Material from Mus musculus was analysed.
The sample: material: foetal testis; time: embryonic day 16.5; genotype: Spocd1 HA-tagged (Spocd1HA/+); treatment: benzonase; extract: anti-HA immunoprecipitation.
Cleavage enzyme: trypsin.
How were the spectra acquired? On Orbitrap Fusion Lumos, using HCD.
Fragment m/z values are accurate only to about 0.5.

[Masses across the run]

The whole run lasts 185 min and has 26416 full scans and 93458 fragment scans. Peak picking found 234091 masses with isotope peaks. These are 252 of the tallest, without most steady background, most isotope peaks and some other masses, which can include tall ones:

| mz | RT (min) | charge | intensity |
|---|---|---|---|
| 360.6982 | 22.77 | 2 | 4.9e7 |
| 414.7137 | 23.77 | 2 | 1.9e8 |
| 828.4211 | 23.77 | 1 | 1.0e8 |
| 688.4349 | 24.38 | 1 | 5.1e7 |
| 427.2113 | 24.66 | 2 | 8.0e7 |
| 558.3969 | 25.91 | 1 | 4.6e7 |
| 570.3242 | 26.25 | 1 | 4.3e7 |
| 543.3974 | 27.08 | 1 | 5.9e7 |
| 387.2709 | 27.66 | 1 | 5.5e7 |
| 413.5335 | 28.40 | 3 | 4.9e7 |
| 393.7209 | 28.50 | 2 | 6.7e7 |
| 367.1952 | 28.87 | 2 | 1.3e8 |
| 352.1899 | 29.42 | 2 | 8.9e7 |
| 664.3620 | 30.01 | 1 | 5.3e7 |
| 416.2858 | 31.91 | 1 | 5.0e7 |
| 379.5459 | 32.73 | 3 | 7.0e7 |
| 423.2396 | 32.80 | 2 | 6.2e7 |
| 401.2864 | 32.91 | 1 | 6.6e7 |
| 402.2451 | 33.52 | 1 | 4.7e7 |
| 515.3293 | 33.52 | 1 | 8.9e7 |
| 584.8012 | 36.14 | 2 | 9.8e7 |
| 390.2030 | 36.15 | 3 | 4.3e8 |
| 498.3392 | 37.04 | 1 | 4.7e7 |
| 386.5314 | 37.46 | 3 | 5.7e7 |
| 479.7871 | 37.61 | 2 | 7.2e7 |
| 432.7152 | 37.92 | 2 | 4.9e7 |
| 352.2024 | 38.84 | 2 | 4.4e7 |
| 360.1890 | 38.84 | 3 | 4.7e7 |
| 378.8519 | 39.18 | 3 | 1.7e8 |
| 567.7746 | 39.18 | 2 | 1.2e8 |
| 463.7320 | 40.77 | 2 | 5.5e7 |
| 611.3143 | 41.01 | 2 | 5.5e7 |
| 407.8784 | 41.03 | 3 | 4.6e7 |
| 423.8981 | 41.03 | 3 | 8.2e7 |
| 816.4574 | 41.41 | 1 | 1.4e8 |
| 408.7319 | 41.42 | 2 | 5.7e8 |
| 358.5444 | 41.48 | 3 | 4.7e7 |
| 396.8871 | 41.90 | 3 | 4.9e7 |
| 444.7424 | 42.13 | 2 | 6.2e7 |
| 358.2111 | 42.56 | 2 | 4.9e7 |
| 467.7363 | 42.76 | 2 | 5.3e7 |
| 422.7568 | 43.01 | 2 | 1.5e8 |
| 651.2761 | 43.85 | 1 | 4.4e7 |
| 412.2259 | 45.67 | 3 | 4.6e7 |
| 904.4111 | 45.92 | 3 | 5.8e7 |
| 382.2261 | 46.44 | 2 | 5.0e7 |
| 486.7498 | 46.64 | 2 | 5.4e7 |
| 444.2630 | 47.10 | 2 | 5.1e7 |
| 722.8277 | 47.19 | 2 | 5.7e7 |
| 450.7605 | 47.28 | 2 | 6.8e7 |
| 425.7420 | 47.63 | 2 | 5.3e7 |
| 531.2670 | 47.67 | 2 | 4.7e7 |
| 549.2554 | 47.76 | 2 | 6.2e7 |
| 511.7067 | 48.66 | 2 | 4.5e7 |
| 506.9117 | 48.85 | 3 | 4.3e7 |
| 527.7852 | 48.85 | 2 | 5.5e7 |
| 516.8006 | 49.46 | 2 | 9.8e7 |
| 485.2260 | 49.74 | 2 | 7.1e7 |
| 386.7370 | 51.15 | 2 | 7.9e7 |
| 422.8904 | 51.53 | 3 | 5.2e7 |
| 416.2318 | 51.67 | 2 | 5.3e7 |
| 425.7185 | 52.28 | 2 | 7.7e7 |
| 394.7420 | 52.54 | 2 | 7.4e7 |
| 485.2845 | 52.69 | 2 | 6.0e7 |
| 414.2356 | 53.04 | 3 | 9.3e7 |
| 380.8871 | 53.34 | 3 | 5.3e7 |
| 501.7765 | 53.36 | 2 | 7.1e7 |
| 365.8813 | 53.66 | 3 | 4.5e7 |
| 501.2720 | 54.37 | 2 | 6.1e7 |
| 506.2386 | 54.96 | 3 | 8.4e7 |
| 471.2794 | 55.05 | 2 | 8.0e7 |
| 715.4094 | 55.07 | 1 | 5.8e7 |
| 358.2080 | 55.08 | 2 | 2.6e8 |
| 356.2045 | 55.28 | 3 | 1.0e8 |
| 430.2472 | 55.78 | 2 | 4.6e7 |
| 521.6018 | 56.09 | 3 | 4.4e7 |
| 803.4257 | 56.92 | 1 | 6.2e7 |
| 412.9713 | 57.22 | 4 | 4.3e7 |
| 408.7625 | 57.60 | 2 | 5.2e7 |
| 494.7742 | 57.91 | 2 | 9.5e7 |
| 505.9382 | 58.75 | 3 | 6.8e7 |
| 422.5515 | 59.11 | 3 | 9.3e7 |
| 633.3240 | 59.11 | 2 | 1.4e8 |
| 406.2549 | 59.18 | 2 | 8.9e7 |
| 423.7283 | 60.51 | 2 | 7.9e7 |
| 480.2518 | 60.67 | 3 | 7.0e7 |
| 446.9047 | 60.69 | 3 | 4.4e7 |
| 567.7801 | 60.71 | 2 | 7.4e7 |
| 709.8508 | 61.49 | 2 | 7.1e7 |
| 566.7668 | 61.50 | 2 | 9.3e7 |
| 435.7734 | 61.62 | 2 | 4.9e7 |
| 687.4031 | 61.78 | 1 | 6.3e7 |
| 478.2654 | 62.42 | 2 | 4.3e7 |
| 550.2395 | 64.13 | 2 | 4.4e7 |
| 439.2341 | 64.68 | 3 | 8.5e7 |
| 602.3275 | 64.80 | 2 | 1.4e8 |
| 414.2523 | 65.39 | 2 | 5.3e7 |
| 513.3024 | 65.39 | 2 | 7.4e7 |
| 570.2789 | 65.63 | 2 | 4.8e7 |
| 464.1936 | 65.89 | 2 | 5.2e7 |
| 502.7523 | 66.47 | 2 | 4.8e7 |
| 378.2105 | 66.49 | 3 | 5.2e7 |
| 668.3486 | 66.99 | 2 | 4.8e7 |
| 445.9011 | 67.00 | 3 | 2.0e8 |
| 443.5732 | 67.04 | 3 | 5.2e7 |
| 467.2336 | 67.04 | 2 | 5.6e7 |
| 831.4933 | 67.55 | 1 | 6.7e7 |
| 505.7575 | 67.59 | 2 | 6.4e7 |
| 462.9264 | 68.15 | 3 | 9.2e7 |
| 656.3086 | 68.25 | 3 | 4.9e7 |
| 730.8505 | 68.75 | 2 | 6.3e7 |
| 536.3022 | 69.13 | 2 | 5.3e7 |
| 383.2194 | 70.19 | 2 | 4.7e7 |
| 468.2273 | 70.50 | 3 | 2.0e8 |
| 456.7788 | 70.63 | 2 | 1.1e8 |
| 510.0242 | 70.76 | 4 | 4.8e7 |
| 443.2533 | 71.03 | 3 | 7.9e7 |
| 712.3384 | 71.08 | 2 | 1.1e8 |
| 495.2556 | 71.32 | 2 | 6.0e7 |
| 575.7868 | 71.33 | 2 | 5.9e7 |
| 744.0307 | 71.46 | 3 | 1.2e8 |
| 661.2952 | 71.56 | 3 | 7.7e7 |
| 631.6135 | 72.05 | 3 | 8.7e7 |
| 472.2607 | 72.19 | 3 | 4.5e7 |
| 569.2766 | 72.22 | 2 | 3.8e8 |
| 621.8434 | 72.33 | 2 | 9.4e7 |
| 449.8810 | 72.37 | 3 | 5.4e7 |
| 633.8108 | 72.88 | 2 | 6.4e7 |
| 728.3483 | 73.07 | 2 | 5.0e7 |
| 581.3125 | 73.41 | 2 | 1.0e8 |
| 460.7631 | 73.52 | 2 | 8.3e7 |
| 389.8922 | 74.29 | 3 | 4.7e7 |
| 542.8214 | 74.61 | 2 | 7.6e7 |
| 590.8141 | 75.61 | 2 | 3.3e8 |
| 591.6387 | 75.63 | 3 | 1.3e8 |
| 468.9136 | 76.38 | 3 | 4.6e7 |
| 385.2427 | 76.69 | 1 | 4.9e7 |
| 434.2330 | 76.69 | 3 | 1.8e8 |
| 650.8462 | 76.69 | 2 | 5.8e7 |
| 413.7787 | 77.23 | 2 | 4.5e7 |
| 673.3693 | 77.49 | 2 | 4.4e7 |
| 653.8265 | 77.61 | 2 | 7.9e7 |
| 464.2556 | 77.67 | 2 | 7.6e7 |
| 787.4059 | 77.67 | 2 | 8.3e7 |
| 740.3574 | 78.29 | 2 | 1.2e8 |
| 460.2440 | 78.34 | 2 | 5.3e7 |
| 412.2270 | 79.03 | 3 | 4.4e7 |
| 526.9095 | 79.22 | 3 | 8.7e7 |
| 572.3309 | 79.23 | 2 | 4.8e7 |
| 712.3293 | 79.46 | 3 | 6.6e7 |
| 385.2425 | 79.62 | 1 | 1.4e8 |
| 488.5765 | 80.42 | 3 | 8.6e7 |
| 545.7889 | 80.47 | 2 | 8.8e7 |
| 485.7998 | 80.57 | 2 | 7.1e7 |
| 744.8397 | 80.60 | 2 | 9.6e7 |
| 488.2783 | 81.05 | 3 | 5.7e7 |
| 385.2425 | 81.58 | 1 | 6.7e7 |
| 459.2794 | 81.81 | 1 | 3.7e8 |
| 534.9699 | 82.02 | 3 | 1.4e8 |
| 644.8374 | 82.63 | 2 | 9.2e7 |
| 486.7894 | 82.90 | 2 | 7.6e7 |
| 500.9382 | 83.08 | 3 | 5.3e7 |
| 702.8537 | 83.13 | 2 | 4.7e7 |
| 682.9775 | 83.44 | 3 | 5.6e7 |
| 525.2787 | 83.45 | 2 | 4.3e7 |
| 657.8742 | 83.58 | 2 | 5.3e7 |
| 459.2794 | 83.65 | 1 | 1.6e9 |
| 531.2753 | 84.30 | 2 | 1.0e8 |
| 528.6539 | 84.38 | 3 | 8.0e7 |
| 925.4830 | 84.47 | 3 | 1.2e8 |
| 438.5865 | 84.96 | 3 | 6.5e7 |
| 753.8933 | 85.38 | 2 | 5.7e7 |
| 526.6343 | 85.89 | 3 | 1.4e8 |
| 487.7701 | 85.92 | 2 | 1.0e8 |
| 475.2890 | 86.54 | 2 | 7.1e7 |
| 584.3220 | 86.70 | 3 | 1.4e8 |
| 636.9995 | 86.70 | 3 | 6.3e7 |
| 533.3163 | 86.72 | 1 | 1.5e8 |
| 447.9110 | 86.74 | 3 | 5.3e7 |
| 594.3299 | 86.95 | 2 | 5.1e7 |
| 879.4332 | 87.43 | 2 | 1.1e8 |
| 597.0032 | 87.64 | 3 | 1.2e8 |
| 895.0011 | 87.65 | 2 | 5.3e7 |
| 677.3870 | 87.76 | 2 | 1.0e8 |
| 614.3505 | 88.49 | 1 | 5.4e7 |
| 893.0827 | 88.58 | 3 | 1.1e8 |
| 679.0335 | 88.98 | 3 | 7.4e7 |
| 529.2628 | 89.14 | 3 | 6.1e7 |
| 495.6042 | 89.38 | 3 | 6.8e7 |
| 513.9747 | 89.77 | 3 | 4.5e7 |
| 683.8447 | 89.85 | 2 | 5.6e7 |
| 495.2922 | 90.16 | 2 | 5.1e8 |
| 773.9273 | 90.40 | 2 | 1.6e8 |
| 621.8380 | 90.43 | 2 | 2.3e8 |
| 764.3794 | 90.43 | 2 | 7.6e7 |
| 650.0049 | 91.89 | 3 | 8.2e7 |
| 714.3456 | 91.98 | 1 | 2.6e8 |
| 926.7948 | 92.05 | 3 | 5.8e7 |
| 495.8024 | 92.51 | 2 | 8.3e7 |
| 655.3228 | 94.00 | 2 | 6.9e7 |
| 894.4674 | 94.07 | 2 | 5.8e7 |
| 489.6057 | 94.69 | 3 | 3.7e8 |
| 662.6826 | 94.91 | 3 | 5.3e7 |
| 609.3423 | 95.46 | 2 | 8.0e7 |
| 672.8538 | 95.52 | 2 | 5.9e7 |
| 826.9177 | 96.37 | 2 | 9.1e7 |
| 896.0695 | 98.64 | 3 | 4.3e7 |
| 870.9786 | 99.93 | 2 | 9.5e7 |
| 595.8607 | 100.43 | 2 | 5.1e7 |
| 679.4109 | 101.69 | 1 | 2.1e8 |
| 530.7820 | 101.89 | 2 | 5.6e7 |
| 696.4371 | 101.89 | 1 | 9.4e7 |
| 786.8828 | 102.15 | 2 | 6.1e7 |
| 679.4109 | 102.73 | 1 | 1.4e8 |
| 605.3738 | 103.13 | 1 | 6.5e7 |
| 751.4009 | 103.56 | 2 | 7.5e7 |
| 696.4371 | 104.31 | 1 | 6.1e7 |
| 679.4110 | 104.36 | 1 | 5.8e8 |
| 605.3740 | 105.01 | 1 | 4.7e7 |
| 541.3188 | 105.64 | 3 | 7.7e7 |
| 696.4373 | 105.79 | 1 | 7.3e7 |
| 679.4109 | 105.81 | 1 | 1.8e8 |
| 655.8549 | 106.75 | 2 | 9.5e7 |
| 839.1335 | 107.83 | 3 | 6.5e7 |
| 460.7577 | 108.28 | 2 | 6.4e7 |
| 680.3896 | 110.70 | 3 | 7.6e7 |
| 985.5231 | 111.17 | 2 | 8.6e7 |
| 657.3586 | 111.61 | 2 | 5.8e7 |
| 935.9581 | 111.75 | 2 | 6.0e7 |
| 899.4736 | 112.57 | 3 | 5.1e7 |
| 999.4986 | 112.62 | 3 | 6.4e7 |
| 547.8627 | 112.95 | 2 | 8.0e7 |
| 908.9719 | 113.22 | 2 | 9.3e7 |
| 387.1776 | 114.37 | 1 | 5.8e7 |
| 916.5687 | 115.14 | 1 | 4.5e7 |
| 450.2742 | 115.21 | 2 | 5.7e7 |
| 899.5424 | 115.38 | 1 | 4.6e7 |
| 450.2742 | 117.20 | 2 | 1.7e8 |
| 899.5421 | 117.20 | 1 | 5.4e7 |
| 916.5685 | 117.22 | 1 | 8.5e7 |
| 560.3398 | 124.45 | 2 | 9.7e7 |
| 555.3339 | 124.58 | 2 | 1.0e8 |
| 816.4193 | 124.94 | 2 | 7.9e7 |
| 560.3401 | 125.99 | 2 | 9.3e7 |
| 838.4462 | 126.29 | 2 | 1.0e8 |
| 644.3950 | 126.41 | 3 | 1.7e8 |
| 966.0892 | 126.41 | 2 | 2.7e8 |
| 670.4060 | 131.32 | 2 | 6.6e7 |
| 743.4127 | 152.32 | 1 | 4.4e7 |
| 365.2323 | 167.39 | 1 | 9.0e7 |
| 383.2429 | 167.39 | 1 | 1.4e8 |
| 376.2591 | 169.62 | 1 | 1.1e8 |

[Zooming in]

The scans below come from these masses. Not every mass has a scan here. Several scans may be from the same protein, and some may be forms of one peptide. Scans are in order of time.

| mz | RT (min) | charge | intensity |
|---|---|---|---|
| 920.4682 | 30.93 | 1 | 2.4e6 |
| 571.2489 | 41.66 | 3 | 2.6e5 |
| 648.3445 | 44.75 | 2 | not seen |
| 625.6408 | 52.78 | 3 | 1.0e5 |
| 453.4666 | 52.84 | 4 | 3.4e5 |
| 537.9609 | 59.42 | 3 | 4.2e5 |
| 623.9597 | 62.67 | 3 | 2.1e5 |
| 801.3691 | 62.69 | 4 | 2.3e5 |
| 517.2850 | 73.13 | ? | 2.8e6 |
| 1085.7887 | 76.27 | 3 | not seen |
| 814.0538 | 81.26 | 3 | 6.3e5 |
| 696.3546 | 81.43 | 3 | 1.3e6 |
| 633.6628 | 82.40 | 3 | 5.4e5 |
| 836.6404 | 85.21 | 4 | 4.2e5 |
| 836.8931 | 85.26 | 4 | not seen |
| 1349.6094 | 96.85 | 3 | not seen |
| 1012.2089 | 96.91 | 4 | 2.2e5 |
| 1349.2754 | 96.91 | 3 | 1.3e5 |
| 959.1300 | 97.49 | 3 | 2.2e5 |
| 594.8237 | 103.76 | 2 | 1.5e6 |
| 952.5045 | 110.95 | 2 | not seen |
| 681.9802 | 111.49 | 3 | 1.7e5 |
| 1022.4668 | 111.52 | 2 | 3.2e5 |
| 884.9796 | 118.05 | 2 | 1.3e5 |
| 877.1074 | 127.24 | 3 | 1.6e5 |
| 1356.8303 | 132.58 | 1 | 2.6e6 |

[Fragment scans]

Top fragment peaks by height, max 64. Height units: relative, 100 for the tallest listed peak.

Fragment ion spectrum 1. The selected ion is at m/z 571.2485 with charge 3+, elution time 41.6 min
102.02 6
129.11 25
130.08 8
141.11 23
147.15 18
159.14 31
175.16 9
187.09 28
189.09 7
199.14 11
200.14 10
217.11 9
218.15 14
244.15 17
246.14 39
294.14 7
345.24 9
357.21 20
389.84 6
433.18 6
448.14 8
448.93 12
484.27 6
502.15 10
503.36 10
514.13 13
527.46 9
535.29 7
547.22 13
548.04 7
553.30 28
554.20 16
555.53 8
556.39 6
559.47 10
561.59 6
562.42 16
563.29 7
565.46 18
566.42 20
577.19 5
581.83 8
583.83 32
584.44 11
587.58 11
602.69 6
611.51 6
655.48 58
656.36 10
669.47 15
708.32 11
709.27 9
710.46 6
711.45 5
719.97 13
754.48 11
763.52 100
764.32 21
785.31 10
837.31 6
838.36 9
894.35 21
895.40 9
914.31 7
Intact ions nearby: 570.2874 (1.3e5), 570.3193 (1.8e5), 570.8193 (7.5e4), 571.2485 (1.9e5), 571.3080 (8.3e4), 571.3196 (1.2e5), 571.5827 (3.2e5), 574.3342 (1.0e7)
Assignment: GESESEAKGEMETEAK
Estimated confidence: very high
From: Germ cell nuclear acidic protein (Gcna, A0A1D9BZF0)
Peak annotations: 129.11 -> y1-H2O, 147.15 -> y1, 159.14 -> a2, 187.09 -> b2, 218.15 -> y2, 246.14 -> a3, 547.22 -> y10++, 565.46 -> precursor-H2O+++, 577.19 -> y5, 655.48 -> y12++, 708.32 -> y6, 719.97 -> y13++, 763.52 -> y14++, 837.31 -> y7, 894.35 -> y8, 895.40 -> y8 iso1

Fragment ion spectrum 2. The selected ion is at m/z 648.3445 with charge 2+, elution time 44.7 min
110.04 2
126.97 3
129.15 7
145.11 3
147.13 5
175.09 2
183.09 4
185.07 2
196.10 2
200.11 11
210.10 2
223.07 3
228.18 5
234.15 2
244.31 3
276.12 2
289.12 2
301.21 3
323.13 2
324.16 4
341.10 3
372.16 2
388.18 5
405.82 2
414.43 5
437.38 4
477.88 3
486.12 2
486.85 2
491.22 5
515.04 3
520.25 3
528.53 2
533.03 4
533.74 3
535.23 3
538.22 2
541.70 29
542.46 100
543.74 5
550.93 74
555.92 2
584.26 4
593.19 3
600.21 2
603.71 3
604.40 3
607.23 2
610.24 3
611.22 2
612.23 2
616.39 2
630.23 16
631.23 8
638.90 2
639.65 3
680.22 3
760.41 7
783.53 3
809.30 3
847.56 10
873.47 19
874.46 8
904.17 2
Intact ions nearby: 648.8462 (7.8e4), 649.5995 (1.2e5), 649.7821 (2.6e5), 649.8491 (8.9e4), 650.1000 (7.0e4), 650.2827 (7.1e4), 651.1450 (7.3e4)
Assignment: none found

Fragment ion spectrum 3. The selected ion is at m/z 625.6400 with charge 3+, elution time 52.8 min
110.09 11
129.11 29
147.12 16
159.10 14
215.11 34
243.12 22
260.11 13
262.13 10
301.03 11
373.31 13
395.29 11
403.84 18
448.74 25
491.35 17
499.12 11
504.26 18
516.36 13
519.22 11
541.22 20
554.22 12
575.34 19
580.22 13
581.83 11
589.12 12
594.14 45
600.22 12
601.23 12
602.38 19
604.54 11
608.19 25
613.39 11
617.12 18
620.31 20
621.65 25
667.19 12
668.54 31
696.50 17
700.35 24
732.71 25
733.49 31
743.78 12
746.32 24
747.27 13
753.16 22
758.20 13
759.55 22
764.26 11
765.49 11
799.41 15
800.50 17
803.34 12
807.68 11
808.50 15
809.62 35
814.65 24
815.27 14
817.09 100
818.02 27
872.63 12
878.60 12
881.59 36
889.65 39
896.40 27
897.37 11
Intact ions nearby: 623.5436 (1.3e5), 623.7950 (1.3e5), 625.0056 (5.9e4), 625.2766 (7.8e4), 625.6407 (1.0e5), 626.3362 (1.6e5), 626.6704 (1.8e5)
Assignment: LEDGQENGKTEVAIESR
Estimated confidence: high
From: tRNA-dihydrouridine(47) synthase [NAD(P)(+)]-like (Dus3l, Q91XI1)
Peak annotations: 215.11 -> a2, 243.12 -> b2, 262.13 -> y2, 504.26 -> y4, 575.34 -> y5, 601.23 -> b11++, 602.38 -> y11++, 667.19 -> y12++, 759.55 -> y14++, 803.34 -> y7, 807.68 -> b15++, 817.09 -> y15++, 881.59 -> y16++

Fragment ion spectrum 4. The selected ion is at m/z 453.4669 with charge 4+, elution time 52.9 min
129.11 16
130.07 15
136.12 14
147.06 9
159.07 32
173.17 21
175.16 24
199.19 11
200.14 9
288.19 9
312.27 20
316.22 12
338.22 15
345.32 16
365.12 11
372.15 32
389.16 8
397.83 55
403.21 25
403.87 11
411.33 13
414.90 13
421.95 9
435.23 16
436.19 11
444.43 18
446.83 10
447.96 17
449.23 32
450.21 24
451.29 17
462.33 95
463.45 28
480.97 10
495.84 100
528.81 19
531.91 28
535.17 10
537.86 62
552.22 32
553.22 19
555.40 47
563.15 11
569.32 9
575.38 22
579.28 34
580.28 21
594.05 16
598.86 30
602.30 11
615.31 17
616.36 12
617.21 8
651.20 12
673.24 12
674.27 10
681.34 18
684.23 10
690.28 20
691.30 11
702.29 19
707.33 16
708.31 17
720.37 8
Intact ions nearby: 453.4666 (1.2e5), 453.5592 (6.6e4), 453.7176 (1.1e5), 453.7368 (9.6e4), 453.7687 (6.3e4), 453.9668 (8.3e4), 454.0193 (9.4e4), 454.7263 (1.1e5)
Assignment: SLREESWEYGRNER
Estimated confidence: very high
From: Putative RNA-binding protein Luc7-like 1 (Luc7l, Q9CYI4)
Peak annotations: 136.12 -> imm Y, 159.07 -> imm W, 173.17 -> a2, 175.16 -> y1, 397.83 -> y6++, 449.23 -> precursor-H2O++++, 462.33 -> y7++, 537.86 -> y12+++, 555.40 -> y8++, 598.86 -> y9++, 615.31 -> b5, 702.29 -> b6

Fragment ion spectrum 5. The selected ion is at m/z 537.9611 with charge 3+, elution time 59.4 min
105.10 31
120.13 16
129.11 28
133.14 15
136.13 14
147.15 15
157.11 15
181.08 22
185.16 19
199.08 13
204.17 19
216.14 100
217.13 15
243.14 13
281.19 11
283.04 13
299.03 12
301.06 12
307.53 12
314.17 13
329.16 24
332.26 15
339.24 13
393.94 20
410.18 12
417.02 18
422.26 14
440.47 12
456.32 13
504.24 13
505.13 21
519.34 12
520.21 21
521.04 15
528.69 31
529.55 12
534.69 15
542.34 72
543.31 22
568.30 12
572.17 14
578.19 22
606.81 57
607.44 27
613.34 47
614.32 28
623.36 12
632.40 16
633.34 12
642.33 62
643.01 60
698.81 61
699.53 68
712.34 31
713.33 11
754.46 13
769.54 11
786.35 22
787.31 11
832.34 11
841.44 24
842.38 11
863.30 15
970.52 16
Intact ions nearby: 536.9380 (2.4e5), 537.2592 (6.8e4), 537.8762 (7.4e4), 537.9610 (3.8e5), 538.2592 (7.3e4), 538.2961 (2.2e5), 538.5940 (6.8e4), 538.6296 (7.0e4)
Assignment: SQLAGGGAEEVAPLKGK
Estimated confidence: very high
From: Protein KHNYN (Khnyn, Q80U38)
Peak annotations: 129.11 -> y1-H2O, 147.15 -> y1, 199.08 -> b2-NH3, 204.17 -> y2, 216.14 -> b2, 314.17 -> y3-H2O, 329.16 -> b3, 332.26 -> y3, 542.34 -> y5, 543.31 -> y5 iso1, 606.81 -> y13++, 613.34 -> y6, 642.33 -> b8 or y14++, 698.81 -> y15++, 712.34 -> y7, 713.33 -> y7 iso1, 841.44 -> y8, 842.38 -> y8 iso1, 970.52 -> y9

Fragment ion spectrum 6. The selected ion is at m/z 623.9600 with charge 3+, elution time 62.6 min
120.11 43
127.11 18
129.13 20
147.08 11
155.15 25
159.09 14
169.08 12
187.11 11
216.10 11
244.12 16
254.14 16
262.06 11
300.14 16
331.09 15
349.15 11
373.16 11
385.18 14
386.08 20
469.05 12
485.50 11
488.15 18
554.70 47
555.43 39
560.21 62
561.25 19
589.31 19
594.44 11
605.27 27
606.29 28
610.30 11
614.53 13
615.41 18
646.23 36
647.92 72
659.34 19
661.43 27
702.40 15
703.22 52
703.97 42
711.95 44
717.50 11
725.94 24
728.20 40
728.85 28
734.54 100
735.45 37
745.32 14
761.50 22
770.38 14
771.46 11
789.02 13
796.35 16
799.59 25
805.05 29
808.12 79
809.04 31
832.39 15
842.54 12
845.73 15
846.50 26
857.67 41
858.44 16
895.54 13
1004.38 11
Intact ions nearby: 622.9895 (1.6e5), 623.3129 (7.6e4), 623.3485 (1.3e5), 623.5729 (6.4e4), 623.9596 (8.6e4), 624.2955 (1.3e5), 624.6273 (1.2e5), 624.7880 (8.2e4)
Assignment: GGFSVQGEPSGAHVPC[+57.0215]QR
Estimated confidence: very high
From: Protein KHNYN (Khnyn, Q80U38)
Peak annotations: 120.11 -> imm F, 244.12 -> b3-H2O, 262.06 -> b3, 331.09 -> b4-H2O, 349.15 -> b4, 554.70 -> y10++, 560.21 -> y4, 561.25 -> y4 iso1, 605.27 -> y17+++ or a7, 606.29 -> b13++, 647.92 -> y12++, 659.34 -> y5, 711.95 -> y13++, 745.32 -> b8-NH3, 761.50 -> y14++, 796.35 -> y6, 805.05 -> y15++

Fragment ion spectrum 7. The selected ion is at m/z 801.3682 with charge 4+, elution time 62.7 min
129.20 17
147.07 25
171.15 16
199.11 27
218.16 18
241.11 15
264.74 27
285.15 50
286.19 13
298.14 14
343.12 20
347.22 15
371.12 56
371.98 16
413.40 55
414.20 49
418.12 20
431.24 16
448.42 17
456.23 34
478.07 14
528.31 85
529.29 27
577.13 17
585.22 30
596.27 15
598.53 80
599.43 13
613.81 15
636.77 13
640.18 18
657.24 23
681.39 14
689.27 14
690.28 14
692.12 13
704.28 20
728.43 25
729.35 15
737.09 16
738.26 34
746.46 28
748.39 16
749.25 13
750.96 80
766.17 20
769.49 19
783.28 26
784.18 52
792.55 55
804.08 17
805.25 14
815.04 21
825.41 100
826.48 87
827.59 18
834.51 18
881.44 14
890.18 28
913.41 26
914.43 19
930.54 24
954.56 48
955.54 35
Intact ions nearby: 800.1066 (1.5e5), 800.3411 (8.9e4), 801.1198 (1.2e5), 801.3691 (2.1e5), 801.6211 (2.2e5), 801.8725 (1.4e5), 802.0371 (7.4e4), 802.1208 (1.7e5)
Assignment: FHEYLDGDKQEGAC[+57.0215]QEVPTGDPAEPGAKR picked at isotope +1
Estimated confidence: high
From: tRNA-dihydrouridine(47) synthase [NAD(P)(+)]-like (Dus3l, Q91XI1)
Peak annotations: 264.74 -> y5++, 285.15 -> b2, 413.40 -> y8++ or y4-H2O, 431.24 -> y4, 528.31 -> y5, 529.29 -> y5 iso1, 598.53 -> y12++, 657.24 -> y6 or y19+++, 690.28 -> b5, 728.43 -> y7, 729.35 -> y7 iso1, 825.41 -> y8, 890.18 -> b15++, 954.56 -> b16++

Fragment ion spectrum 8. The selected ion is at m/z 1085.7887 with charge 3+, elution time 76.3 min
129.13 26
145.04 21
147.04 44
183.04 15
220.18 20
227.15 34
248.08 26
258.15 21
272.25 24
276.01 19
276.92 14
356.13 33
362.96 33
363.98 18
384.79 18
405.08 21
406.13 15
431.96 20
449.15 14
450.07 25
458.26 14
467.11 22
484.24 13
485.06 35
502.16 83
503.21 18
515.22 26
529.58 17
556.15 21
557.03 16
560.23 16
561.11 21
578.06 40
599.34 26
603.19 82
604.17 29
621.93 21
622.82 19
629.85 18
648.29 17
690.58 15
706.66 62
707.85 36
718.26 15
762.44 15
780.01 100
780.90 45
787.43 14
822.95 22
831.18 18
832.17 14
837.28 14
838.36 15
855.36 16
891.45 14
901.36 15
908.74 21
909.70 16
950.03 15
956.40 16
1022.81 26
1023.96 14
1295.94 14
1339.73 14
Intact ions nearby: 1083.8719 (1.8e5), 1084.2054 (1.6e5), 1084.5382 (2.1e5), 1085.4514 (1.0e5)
Assignment: no reliable match

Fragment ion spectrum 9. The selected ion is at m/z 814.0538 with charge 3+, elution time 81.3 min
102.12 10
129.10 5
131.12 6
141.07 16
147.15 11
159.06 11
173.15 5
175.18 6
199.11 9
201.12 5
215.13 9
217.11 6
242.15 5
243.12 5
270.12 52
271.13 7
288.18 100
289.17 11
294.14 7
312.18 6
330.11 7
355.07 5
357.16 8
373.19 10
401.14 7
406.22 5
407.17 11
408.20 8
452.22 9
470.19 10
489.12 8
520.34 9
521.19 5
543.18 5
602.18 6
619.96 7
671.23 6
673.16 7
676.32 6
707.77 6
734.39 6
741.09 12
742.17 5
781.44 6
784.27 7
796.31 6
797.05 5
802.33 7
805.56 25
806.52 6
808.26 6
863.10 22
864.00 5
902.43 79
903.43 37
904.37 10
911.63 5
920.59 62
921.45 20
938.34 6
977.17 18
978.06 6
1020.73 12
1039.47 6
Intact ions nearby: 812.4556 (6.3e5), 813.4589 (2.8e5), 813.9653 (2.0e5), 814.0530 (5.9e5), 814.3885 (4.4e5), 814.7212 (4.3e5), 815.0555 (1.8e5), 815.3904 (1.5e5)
Assignment: ASEISIDDEELAQHPATTEDIR
Estimated confidence: very high
From: pre-rRNA 2'-O-ribose RNA methyltransferase FTSJ3 (Ftsj3, Q9DBE9)
Peak annotations: 131.12 -> a2, 141.07 -> b2-H2O, 159.06 -> b2, 175.18 -> y1, 270.12 -> b3-H2O or y2-H2O, 288.18 -> y2, 373.19 -> a4, 401.14 -> b4, 452.22 -> y8++, 470.19 -> b5-H2O, 520.34 -> y9++, 619.96 -> y11++, 676.32 -> y12++, 734.39 -> y6, 741.09 -> y13++, 805.56 -> y14++, 863.10 -> y15++, 902.43 -> y8, 903.43 -> y8 iso1, 920.59 -> y16++, 977.17 -> y17++, 1020.73 -> y18++, 1039.47 -> y9

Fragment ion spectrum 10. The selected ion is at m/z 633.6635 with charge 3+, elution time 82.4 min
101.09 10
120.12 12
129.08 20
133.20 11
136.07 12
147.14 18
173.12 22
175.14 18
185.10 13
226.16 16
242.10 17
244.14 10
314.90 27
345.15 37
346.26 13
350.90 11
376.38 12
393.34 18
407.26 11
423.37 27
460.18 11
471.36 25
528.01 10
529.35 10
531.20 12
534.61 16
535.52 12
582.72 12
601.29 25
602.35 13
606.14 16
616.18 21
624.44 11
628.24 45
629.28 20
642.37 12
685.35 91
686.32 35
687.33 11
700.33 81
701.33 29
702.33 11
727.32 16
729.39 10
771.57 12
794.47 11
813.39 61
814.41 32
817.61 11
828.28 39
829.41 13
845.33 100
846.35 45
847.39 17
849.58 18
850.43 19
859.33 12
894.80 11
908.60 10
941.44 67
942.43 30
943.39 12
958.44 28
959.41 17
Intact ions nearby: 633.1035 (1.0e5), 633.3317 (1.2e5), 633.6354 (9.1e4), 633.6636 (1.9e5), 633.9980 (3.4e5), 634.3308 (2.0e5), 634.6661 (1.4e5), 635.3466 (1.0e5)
Assignment: LTRDDVIQIC[+57.0215]GPADGIR
Estimated confidence: very high
From: Alpha-globin transcription factor CP2 (Tfcp2, Q9ERA0)
Peak annotations: 173.12 -> y3++, 175.14 -> y1, 345.15 -> y3, 350.90 -> b6++, 407.26 -> b7++, 423.37 -> y8++, 460.18 -> y4, 471.36 -> b8++, 528.01 -> b9++, 531.20 -> y5, 601.29 -> b5, 602.35 -> b5 iso1, 628.24 -> y6, 629.28 -> y6 iso1, 685.35 -> y7, 686.32 -> y7 iso1, 700.33 -> b6, 701.33 -> b6 iso1, 813.39 -> b7, 814.41 -> b7 iso1, 845.33 -> y8, 846.35 -> y8 iso1, 941.44 -> b8, 942.43 -> b8 iso1, 958.44 -> y9, 959.41 -> y9 iso1

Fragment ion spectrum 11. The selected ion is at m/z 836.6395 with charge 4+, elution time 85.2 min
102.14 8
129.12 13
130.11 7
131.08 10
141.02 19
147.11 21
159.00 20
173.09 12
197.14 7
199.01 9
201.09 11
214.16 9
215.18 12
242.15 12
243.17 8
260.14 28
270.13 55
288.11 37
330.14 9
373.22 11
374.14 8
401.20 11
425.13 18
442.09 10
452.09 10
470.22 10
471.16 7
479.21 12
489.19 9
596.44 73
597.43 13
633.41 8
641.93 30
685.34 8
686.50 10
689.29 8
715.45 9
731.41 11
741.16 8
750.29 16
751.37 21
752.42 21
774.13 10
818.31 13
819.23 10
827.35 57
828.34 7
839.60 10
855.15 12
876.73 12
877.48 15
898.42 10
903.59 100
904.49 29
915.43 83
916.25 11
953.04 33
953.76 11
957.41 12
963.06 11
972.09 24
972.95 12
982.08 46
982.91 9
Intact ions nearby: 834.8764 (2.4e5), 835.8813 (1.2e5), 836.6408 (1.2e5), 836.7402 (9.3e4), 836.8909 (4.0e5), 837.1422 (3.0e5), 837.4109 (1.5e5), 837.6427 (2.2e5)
Relative to scan 9, the neutral mass is about 903.39 Da heavier. Shared peaks include scan 9's b2 and b4. Shifted by that mass, divided by the ion's charge: that scan's y8++ to 903.59 (y15++ here), y9++ to 972.09 (y16++ here).
Assignment: ASEISIDDEELAQHPATTEDIRVC[+57.0215]C[+57.0215]QDIK
Estimated confidence: very high
From: pre-rRNA 2'-O-ribose RNA methyltransferase FTSJ3 (Ftsj3, Q9DBE9)
Peak annotations: 129.12 -> y1-H2O, 131.08 -> a2, 141.02 -> b2-H2O, 147.11 -> y1, 159.00 -> b2, 242.15 -> y2-H2O, 260.14 -> y2, 270.13 -> b3-H2O, 288.11 -> b3, 401.20 -> b4, 470.22 -> b5-H2O, 596.44 -> y9++, 818.31 -> b15++, 855.15 -> y14++, 903.59 -> y15++, 915.43 -> y23+++, 953.04 -> y24+++, 972.09 -> y16++, 982.08 -> y25+++

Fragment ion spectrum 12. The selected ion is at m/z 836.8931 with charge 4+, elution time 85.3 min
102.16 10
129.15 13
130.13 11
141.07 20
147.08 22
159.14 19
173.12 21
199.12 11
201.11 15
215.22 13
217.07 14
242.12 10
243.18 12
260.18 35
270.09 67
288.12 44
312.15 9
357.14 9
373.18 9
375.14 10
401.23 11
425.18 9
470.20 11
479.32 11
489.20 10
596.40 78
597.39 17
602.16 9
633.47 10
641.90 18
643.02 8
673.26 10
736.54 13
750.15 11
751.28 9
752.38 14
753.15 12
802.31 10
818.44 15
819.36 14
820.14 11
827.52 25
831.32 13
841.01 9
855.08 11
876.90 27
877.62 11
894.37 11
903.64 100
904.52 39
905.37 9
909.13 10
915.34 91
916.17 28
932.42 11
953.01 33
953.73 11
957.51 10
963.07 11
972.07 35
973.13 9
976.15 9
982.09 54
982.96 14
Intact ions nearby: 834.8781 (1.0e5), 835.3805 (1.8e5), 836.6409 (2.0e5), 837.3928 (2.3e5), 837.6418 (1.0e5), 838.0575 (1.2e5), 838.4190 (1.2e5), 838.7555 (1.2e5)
Assignment: ASEISIDDEELAQHPATTEDIRVC[+57.0215]C[+57.0215]QDIK picked at isotope +1
Estimated confidence: very high
From: pre-rRNA 2'-O-ribose RNA methyltransferase FTSJ3 (Ftsj3, Q9DBE9)
Peak annotations: 129.15 -> y1-H2O, 141.07 -> b2-H2O, 147.08 -> y1, 159.14 -> b2, 242.12 -> y2-H2O, 260.18 -> y2, 270.09 -> b3-H2O, 288.12 -> b3, 375.14 -> y3, 401.23 -> b4, 470.20 -> b5-H2O, 596.40 -> y9++, 818.44 -> b15++, 831.32 -> b8, 855.08 -> y14++, 903.64 -> y15++, 915.34 -> y23+++, 953.01 -> y24+++, 972.07 -> y16++, 982.09 -> y25+++

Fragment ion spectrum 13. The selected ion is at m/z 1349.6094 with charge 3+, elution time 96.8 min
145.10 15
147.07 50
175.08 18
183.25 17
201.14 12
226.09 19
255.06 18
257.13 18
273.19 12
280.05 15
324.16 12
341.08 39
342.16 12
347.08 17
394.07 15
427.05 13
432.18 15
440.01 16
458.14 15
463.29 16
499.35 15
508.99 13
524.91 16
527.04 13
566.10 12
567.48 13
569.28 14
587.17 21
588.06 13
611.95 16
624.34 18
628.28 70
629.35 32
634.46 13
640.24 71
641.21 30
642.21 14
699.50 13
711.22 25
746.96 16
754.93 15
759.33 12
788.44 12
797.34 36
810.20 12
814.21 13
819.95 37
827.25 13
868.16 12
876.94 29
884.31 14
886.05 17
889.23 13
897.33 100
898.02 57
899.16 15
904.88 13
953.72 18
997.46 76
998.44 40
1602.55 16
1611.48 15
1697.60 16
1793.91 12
Assignment: ADPQDLADPQDRGDSQDMPSLPGTSDEPIPSGQPVC[+57.0215]PR picked at isotope +1
Estimated confidence: high
From: Germ cell nuclear acidic protein (Gcna, A0A1D9BZF0)
Peak annotations: 175.08 -> y1, 394.07 -> b4-H2O, 432.18 -> y3, 499.35 -> y9++, 527.04 -> b5, 628.28 -> y5, 629.35 -> y5 iso1, 640.24 -> b6, 641.21 -> b6 iso1, 711.22 -> b7, 897.33 -> y17++, 997.46 -> y9, 998.44 -> y9 iso1, 1793.91 -> y17

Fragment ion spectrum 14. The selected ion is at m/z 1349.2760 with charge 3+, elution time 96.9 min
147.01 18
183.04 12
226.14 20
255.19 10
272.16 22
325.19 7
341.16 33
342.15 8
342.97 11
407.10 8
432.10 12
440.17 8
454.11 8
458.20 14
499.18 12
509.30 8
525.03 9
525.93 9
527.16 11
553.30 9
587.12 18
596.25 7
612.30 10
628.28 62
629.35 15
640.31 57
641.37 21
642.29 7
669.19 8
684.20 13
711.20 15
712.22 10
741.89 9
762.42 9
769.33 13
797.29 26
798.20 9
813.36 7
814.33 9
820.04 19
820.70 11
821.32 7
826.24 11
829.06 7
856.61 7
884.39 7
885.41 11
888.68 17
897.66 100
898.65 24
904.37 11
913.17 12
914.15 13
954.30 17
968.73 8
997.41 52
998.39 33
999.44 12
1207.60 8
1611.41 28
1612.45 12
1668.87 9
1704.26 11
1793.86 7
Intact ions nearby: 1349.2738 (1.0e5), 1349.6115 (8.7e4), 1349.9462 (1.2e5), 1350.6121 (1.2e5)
Assignment: ADPQDLADPQDRGDSQDMPSLPGTSDEPIPSGQPVC[+57.0215]PR
Estimated confidence: high
From: Germ cell nuclear acidic protein (Gcna, A0A1D9BZF0)
Peak annotations: 255.19 -> y2-NH3 or b5-H2O++, 272.16 -> y2, 407.10 -> y7++, 432.10 -> y3, 499.18 -> a5 or y9++, 509.30 -> b5-H2O, 527.16 -> b5, 612.30 -> a6, 628.28 -> y5, 629.35 -> y5 iso1, 640.31 -> b6, 641.37 -> b6 iso1, 711.20 -> b7, 813.36 -> y7, 826.24 -> b8, 897.66 -> y17++, 913.17 -> b17++, 997.41 -> y9, 998.39 -> y9 iso1, 1207.60 -> y11, 1704.26 -> y32++, 1793.86 -> y17

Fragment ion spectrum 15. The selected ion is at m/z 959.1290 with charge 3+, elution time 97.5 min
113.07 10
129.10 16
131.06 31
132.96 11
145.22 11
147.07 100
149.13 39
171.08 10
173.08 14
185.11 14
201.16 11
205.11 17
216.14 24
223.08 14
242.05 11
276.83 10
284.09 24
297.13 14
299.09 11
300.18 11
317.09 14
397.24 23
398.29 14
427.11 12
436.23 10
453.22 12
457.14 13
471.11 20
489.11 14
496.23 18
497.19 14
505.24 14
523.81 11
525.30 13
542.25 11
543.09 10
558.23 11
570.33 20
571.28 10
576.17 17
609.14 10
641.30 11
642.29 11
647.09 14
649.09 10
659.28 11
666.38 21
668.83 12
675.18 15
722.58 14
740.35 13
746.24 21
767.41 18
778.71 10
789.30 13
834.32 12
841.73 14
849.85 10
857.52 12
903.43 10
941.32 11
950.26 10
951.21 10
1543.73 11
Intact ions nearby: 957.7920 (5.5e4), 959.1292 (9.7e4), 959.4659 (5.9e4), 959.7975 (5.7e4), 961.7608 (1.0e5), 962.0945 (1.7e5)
Assignment: ATSQTVATC[+57.0215]GGEAVC[+57.0215]VIDC[+57.0215]QTGLVLHK
Estimated confidence: high
From: Leucine-rich repeat and WD repeat-containing protein 1 (LRWD1, Q8BUI3)
Peak annotations: 129.10 -> y1-H2O, 131.06 -> b3++, 147.07 -> y1, 173.08 -> b2, 242.05 -> b3-H2O, 284.09 -> y2, 397.24 -> y3, 471.11 -> b5-H2O, 489.11 -> b5, 496.23 -> y4, 570.33 -> b6-H2O, 641.30 -> b7-H2O, 659.28 -> b7, 666.38 -> y6, 767.41 -> y7, 903.43 -> b9-NH3, 950.26 -> y17++

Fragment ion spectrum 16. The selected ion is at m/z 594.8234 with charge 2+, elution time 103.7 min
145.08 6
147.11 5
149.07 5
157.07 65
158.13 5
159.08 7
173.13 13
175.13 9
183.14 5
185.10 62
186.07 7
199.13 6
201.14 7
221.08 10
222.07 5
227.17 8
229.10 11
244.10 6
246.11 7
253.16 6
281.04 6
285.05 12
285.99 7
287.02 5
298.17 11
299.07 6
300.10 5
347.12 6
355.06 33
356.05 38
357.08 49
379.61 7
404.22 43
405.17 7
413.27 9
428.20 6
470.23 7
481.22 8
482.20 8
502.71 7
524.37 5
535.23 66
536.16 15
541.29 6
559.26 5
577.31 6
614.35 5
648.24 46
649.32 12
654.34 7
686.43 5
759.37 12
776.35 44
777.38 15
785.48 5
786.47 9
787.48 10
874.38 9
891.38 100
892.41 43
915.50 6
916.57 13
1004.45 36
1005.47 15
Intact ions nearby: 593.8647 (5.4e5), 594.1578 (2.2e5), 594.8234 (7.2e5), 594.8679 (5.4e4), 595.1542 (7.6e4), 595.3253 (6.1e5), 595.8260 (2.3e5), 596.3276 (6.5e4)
Assignment: ALLDQLMGTAR
Estimated confidence: very high
From: Putative RNA-binding protein Luc7-like 1 (Luc7l, Q9CYI4)
Peak annotations: 157.07 -> a2 or y1-H2O, 175.13 -> y1, 185.10 -> b2, 229.10 -> y2-NH3, 246.11 -> y2, 298.17 -> b3, 347.12 -> y3, 404.22 -> y4, 405.17 -> y4 iso1, 413.27 -> b4, 502.71 -> y9++, 524.37 -> b5-NH3, 535.23 -> y5, 536.16 -> y5 iso1, 541.29 -> b5, 559.26 -> y10++, 648.24 -> y6, 649.32 -> y6 iso1, 654.34 -> b6, 759.37 -> y7-NH3, 776.35 -> y7, 777.38 -> y7 iso1, 785.48 -> b7, 874.38 -> y8-NH3, 891.38 -> y8, 892.41 -> y8 iso1, 915.50 -> a9, 1004.45 -> y9, 1005.47 -> y9 iso1

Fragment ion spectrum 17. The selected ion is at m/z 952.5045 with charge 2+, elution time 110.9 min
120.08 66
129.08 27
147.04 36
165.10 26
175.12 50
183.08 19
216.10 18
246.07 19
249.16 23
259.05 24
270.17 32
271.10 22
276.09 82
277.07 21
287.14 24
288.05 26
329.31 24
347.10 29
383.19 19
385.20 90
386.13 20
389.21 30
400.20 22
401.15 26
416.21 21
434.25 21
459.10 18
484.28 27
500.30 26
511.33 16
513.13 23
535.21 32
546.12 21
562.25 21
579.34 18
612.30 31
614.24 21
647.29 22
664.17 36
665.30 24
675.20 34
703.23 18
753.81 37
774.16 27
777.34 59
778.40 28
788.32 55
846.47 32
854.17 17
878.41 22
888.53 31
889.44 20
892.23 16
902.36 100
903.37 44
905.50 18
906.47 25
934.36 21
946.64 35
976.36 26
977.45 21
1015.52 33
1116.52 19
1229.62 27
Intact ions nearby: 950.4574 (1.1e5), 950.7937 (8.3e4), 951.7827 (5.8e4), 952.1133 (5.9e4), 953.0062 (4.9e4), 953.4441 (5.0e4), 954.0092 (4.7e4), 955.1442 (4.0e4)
Assignment: FQASQLLTLNC[+57.0215]GSVPLR
Estimated confidence: very high
From: Leucine-rich repeat and WD repeat-containing protein 1 (LRWD1, Q8BUI3)
Peak annotations: 175.12 -> y1, 259.05 -> b2-NH3, 270.17 -> y2-H2O, 276.09 -> b2, 288.05 -> y2, 347.10 -> b3, 385.20 -> y3, 386.13 -> y3 iso1, 416.21 -> b4-H2O, 434.25 -> b4, 484.28 -> y4, 562.25 -> b5, 647.29 -> a6, 675.20 -> b6, 788.32 -> y7, 902.36 -> y8, 903.37 -> y8 iso1, 1015.52 -> y9, 1116.52 -> y10 or b10, 1229.62 -> y11

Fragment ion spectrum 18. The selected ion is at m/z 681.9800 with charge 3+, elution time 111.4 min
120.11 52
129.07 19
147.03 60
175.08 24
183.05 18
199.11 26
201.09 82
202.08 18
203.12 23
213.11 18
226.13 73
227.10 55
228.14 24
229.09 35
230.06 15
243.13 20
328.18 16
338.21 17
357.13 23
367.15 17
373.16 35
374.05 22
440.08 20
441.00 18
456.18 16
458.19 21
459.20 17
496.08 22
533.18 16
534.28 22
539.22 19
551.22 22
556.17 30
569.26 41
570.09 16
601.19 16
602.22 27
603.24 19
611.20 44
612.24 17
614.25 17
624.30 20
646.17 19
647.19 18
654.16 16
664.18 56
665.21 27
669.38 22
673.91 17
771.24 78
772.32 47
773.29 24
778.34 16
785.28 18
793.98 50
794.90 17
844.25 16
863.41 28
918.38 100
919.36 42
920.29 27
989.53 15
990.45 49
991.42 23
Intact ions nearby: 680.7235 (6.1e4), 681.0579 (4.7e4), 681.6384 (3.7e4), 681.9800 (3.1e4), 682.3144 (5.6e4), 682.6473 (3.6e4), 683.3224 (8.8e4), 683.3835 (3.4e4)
Assignment: DLQTPESQNLFC[+57.0215]C[+57.0215]LYR
Estimated confidence: very high
From: Protein VAC14 homolog (Vac14, Q80WQ2)
Peak annotations: 120.11 -> imm F, 175.08 -> y1, 201.09 -> a2, 226.13 -> y3++, 229.09 -> b2, 338.21 -> y2, 357.13 -> b3, 458.19 -> b4, 611.20 -> y4, 612.24 -> y4 iso1, 771.24 -> y5, 772.32 -> y5 iso1, 793.98 -> y12++, 844.25 -> y13++, 918.38 -> y6, 919.36 -> y6 iso1

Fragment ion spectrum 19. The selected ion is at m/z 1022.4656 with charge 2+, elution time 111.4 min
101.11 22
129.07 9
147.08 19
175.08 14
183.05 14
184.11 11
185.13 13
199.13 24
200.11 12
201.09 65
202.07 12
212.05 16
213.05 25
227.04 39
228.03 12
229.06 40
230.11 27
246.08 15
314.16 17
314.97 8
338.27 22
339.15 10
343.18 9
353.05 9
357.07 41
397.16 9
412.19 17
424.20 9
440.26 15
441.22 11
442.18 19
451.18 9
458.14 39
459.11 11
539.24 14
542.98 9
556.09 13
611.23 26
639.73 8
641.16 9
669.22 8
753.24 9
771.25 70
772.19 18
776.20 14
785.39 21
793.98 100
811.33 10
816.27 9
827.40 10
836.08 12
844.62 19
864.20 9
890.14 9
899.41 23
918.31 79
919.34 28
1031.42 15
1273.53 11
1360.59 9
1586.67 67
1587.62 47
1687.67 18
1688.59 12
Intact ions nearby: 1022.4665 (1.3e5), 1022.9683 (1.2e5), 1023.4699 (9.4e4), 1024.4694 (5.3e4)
Same neutral mass as scan 18, in a different charge state and at about the same time. Shared peaks include scan 18's b2, b3, b4, y1, y4, y6 and y12++.
Assignment: DLQTPESQNLFC[+57.0215]C[+57.0215]LYR
Estimated confidence: very high
From: Protein VAC14 homolog (Vac14, Q80WQ2)
Peak annotations: 175.08 -> y1, 201.09 -> a2, 212.05 -> b2-NH3, 229.06 -> b2, 357.07 -> b3, 440.26 -> b4-H2O, 451.18 -> y3, 458.14 -> b4, 459.11 -> b4 iso1, 611.23 -> y4, 753.24 -> b7-H2O or y5-H2O, 771.25 -> y5 or b7, 793.98 -> y12++, 899.41 -> b8, 918.31 -> y6, 919.34 -> y6 iso1, 1031.42 -> y7, 1273.53 -> y9 or b11, 1360.59 -> y10, 1586.67 -> y12, 1587.62 -> y12 iso1, 1687.67 -> y13, 1688.59 -> y13 iso1

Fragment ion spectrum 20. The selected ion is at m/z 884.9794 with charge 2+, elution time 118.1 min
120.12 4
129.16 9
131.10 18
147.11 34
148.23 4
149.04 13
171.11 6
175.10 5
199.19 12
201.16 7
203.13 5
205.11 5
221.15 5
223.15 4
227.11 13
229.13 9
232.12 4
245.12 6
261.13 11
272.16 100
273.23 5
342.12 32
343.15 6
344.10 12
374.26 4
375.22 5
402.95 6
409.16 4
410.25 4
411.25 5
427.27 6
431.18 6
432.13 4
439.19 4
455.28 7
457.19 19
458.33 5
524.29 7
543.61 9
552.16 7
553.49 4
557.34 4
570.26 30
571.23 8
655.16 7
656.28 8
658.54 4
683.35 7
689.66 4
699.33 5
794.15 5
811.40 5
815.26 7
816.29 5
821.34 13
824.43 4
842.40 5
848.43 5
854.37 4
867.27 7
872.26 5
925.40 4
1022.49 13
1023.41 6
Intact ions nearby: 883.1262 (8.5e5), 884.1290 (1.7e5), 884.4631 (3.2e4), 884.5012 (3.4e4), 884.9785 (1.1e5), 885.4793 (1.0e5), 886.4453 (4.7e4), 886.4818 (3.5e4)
Assignment: ILDIDIPM[+15.9949]SVGVIDPR
Estimated confidence: very high
From: Alpha-globin transcription factor CP2 (Tfcp2, Q9ERA0)
Peak annotations: 175.10 -> y1, 199.19 -> a2, 227.11 -> b2, 272.16 -> y2, 342.12 -> b3, 427.27 -> a4, 455.28 -> b4, 543.61 -> y10++, 552.16 -> b5-H2O, 570.26 -> b5, 571.23 -> b5 iso1, 656.28 -> y6, 683.35 -> b6, 824.43 -> y8-H2O, 842.40 -> y8

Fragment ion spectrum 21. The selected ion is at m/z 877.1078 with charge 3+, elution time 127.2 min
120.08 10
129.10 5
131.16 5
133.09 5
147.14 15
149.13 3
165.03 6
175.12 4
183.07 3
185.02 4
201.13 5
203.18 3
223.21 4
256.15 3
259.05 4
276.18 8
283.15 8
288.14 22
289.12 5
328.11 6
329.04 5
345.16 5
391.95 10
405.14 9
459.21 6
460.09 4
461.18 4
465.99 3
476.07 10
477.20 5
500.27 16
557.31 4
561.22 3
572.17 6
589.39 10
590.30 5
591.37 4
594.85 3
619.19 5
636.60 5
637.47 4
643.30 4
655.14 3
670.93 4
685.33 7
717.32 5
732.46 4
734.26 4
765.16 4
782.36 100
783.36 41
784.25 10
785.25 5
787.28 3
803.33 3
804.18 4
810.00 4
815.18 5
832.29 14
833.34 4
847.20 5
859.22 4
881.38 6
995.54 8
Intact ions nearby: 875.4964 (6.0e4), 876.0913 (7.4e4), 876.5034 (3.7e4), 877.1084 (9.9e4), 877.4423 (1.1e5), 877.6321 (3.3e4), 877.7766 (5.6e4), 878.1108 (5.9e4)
Assignment: FQEALQDPFTLC[+57.0215]LANVPGQPDLR
Estimated confidence: very high
From: Protein KHNYN (Khnyn, Q80U38)
Peak annotations: 120.08 -> imm F, 175.12 -> y1, 259.05 -> b2-NH3, 276.18 -> b2, 288.14 -> y2, 391.95 -> y7++, 405.14 -> b3, 476.07 -> b4, 500.27 -> y4, 589.39 -> b5 or b10++, 685.33 -> y6, 717.32 -> b6, 782.36 -> y7, 783.36 -> y7 iso1, 832.29 -> b7, 833.34 -> b7 iso1, 881.38 -> y8, 995.54 -> y9

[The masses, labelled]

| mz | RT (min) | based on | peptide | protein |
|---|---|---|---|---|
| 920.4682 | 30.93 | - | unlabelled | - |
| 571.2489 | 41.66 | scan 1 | GESESEAKGEMETEAK | Gcna |
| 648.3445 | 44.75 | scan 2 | unlabelled | - |
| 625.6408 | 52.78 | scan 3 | LEDGQENGKTEVAIESR | Dus3l |
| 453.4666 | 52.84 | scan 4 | SLREESWEYGRNER | Luc7l |
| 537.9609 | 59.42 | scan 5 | SQLAGGGAEEVAPLKGK | Khnyn |
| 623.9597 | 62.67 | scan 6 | GGFSVQGEPSGAHVPC[+57.0215]QR | Khnyn |
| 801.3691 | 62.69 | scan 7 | FHEYLDGDKQEGAC[+57.0215]QEVPTGDPAEPGAKR picked at isotope +1 | Dus3l |
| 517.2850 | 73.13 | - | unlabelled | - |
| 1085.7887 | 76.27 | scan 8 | unlabelled | - |
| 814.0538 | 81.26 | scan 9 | ASEISIDDEELAQHPATTEDIR | Ftsj3 |
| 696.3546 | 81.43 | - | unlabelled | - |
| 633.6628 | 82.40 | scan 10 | LTRDDVIQIC[+57.0215]GPADGIR | Tfcp2 |
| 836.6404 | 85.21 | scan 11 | ASEISIDDEELAQHPATTEDIRVC[+57.0215]C[+57.0215]QDIK | Ftsj3 |
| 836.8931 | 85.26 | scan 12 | ASEISIDDEELAQHPATTEDIRVC[+57.0215]C[+57.0215]QDIK picked at isotope +1 | Ftsj3 |
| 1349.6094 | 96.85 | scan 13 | ADPQDLADPQDRGDSQDMPSLPGTSDEPIPSGQPVC[+57.0215]PR picked at isotope +1 | Gcna |
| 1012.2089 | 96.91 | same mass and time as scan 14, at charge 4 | ADPQDLADPQDRGDSQDMPSLPGTSDEPIPSGQPVC[+57.0215]PR | Gcna |
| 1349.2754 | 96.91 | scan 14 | ADPQDLADPQDRGDSQDMPSLPGTSDEPIPSGQPVC[+57.0215]PR | Gcna |
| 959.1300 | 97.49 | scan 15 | ATSQTVATC[+57.0215]GGEAVC[+57.0215]VIDC[+57.0215]QTGLVLHK | LRWD1 |
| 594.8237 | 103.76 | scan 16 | ALLDQLMGTAR | Luc7l |
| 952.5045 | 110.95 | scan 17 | FQASQLLTLNC[+57.0215]GSVPLR | LRWD1 |
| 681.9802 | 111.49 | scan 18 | DLQTPESQNLFC[+57.0215]C[+57.0215]LYR | Vac14 |
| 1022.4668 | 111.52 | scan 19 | DLQTPESQNLFC[+57.0215]C[+57.0215]LYR | Vac14 |
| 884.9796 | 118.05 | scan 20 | ILDIDIPM[+15.9949]SVGVIDPR | Tfcp2 |
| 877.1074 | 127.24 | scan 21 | FQEALQDPFTLC[+57.0215]LANVPGQPDLR | Khnyn |
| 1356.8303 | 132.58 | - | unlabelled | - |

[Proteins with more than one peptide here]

- Scans 1, 13 and 14: 2 peptides of Germ cell nuclear acidic protein (Gcna, A0A1D9BZF0). These scans cover residues 207-222 and 435-472 of its 507 residues.
- Scans 3 and 7: 2 peptides of tRNA-dihydrouridine(47) synthase [NAD(P)(+)]-like (Dus3l, Q91XI1). These scans cover residues 37-65 and 68-84 of its 637 residues.
- Scans 4 and 16: 2 peptides of Putative RNA-binding protein Luc7-like 1 (Luc7l, Q9CYI4). These scans cover residues 9-19 and 331-344 of its 371 residues.
- Scans 5, 6 and 21: 3 peptides of Protein KHNYN (Khnyn, Q80U38). These scans cover residues 285-301, 313-330 and 409-431 of its 671 residues.
- Scans 9, 11 and 12: 2 peptides of pre-rRNA 2'-O-ribose RNA methyltransferase FTSJ3 (Ftsj3, Q9DBE9). These scans cover residues 270-298 of its 838 residues.
- Scans 10 and 20: 2 peptides of Alpha-globin transcription factor CP2 (Tfcp2, Q9ERA0). These scans cover residues 149-164 and 360-376 of its 502 residues.
- Scans 15 and 17: 2 peptides of Leucine-rich repeat and WD repeat-containing protein 1 (LRWD1, Q8BUI3). These scans cover residues 310-336 and 433-449 of its 648 residues.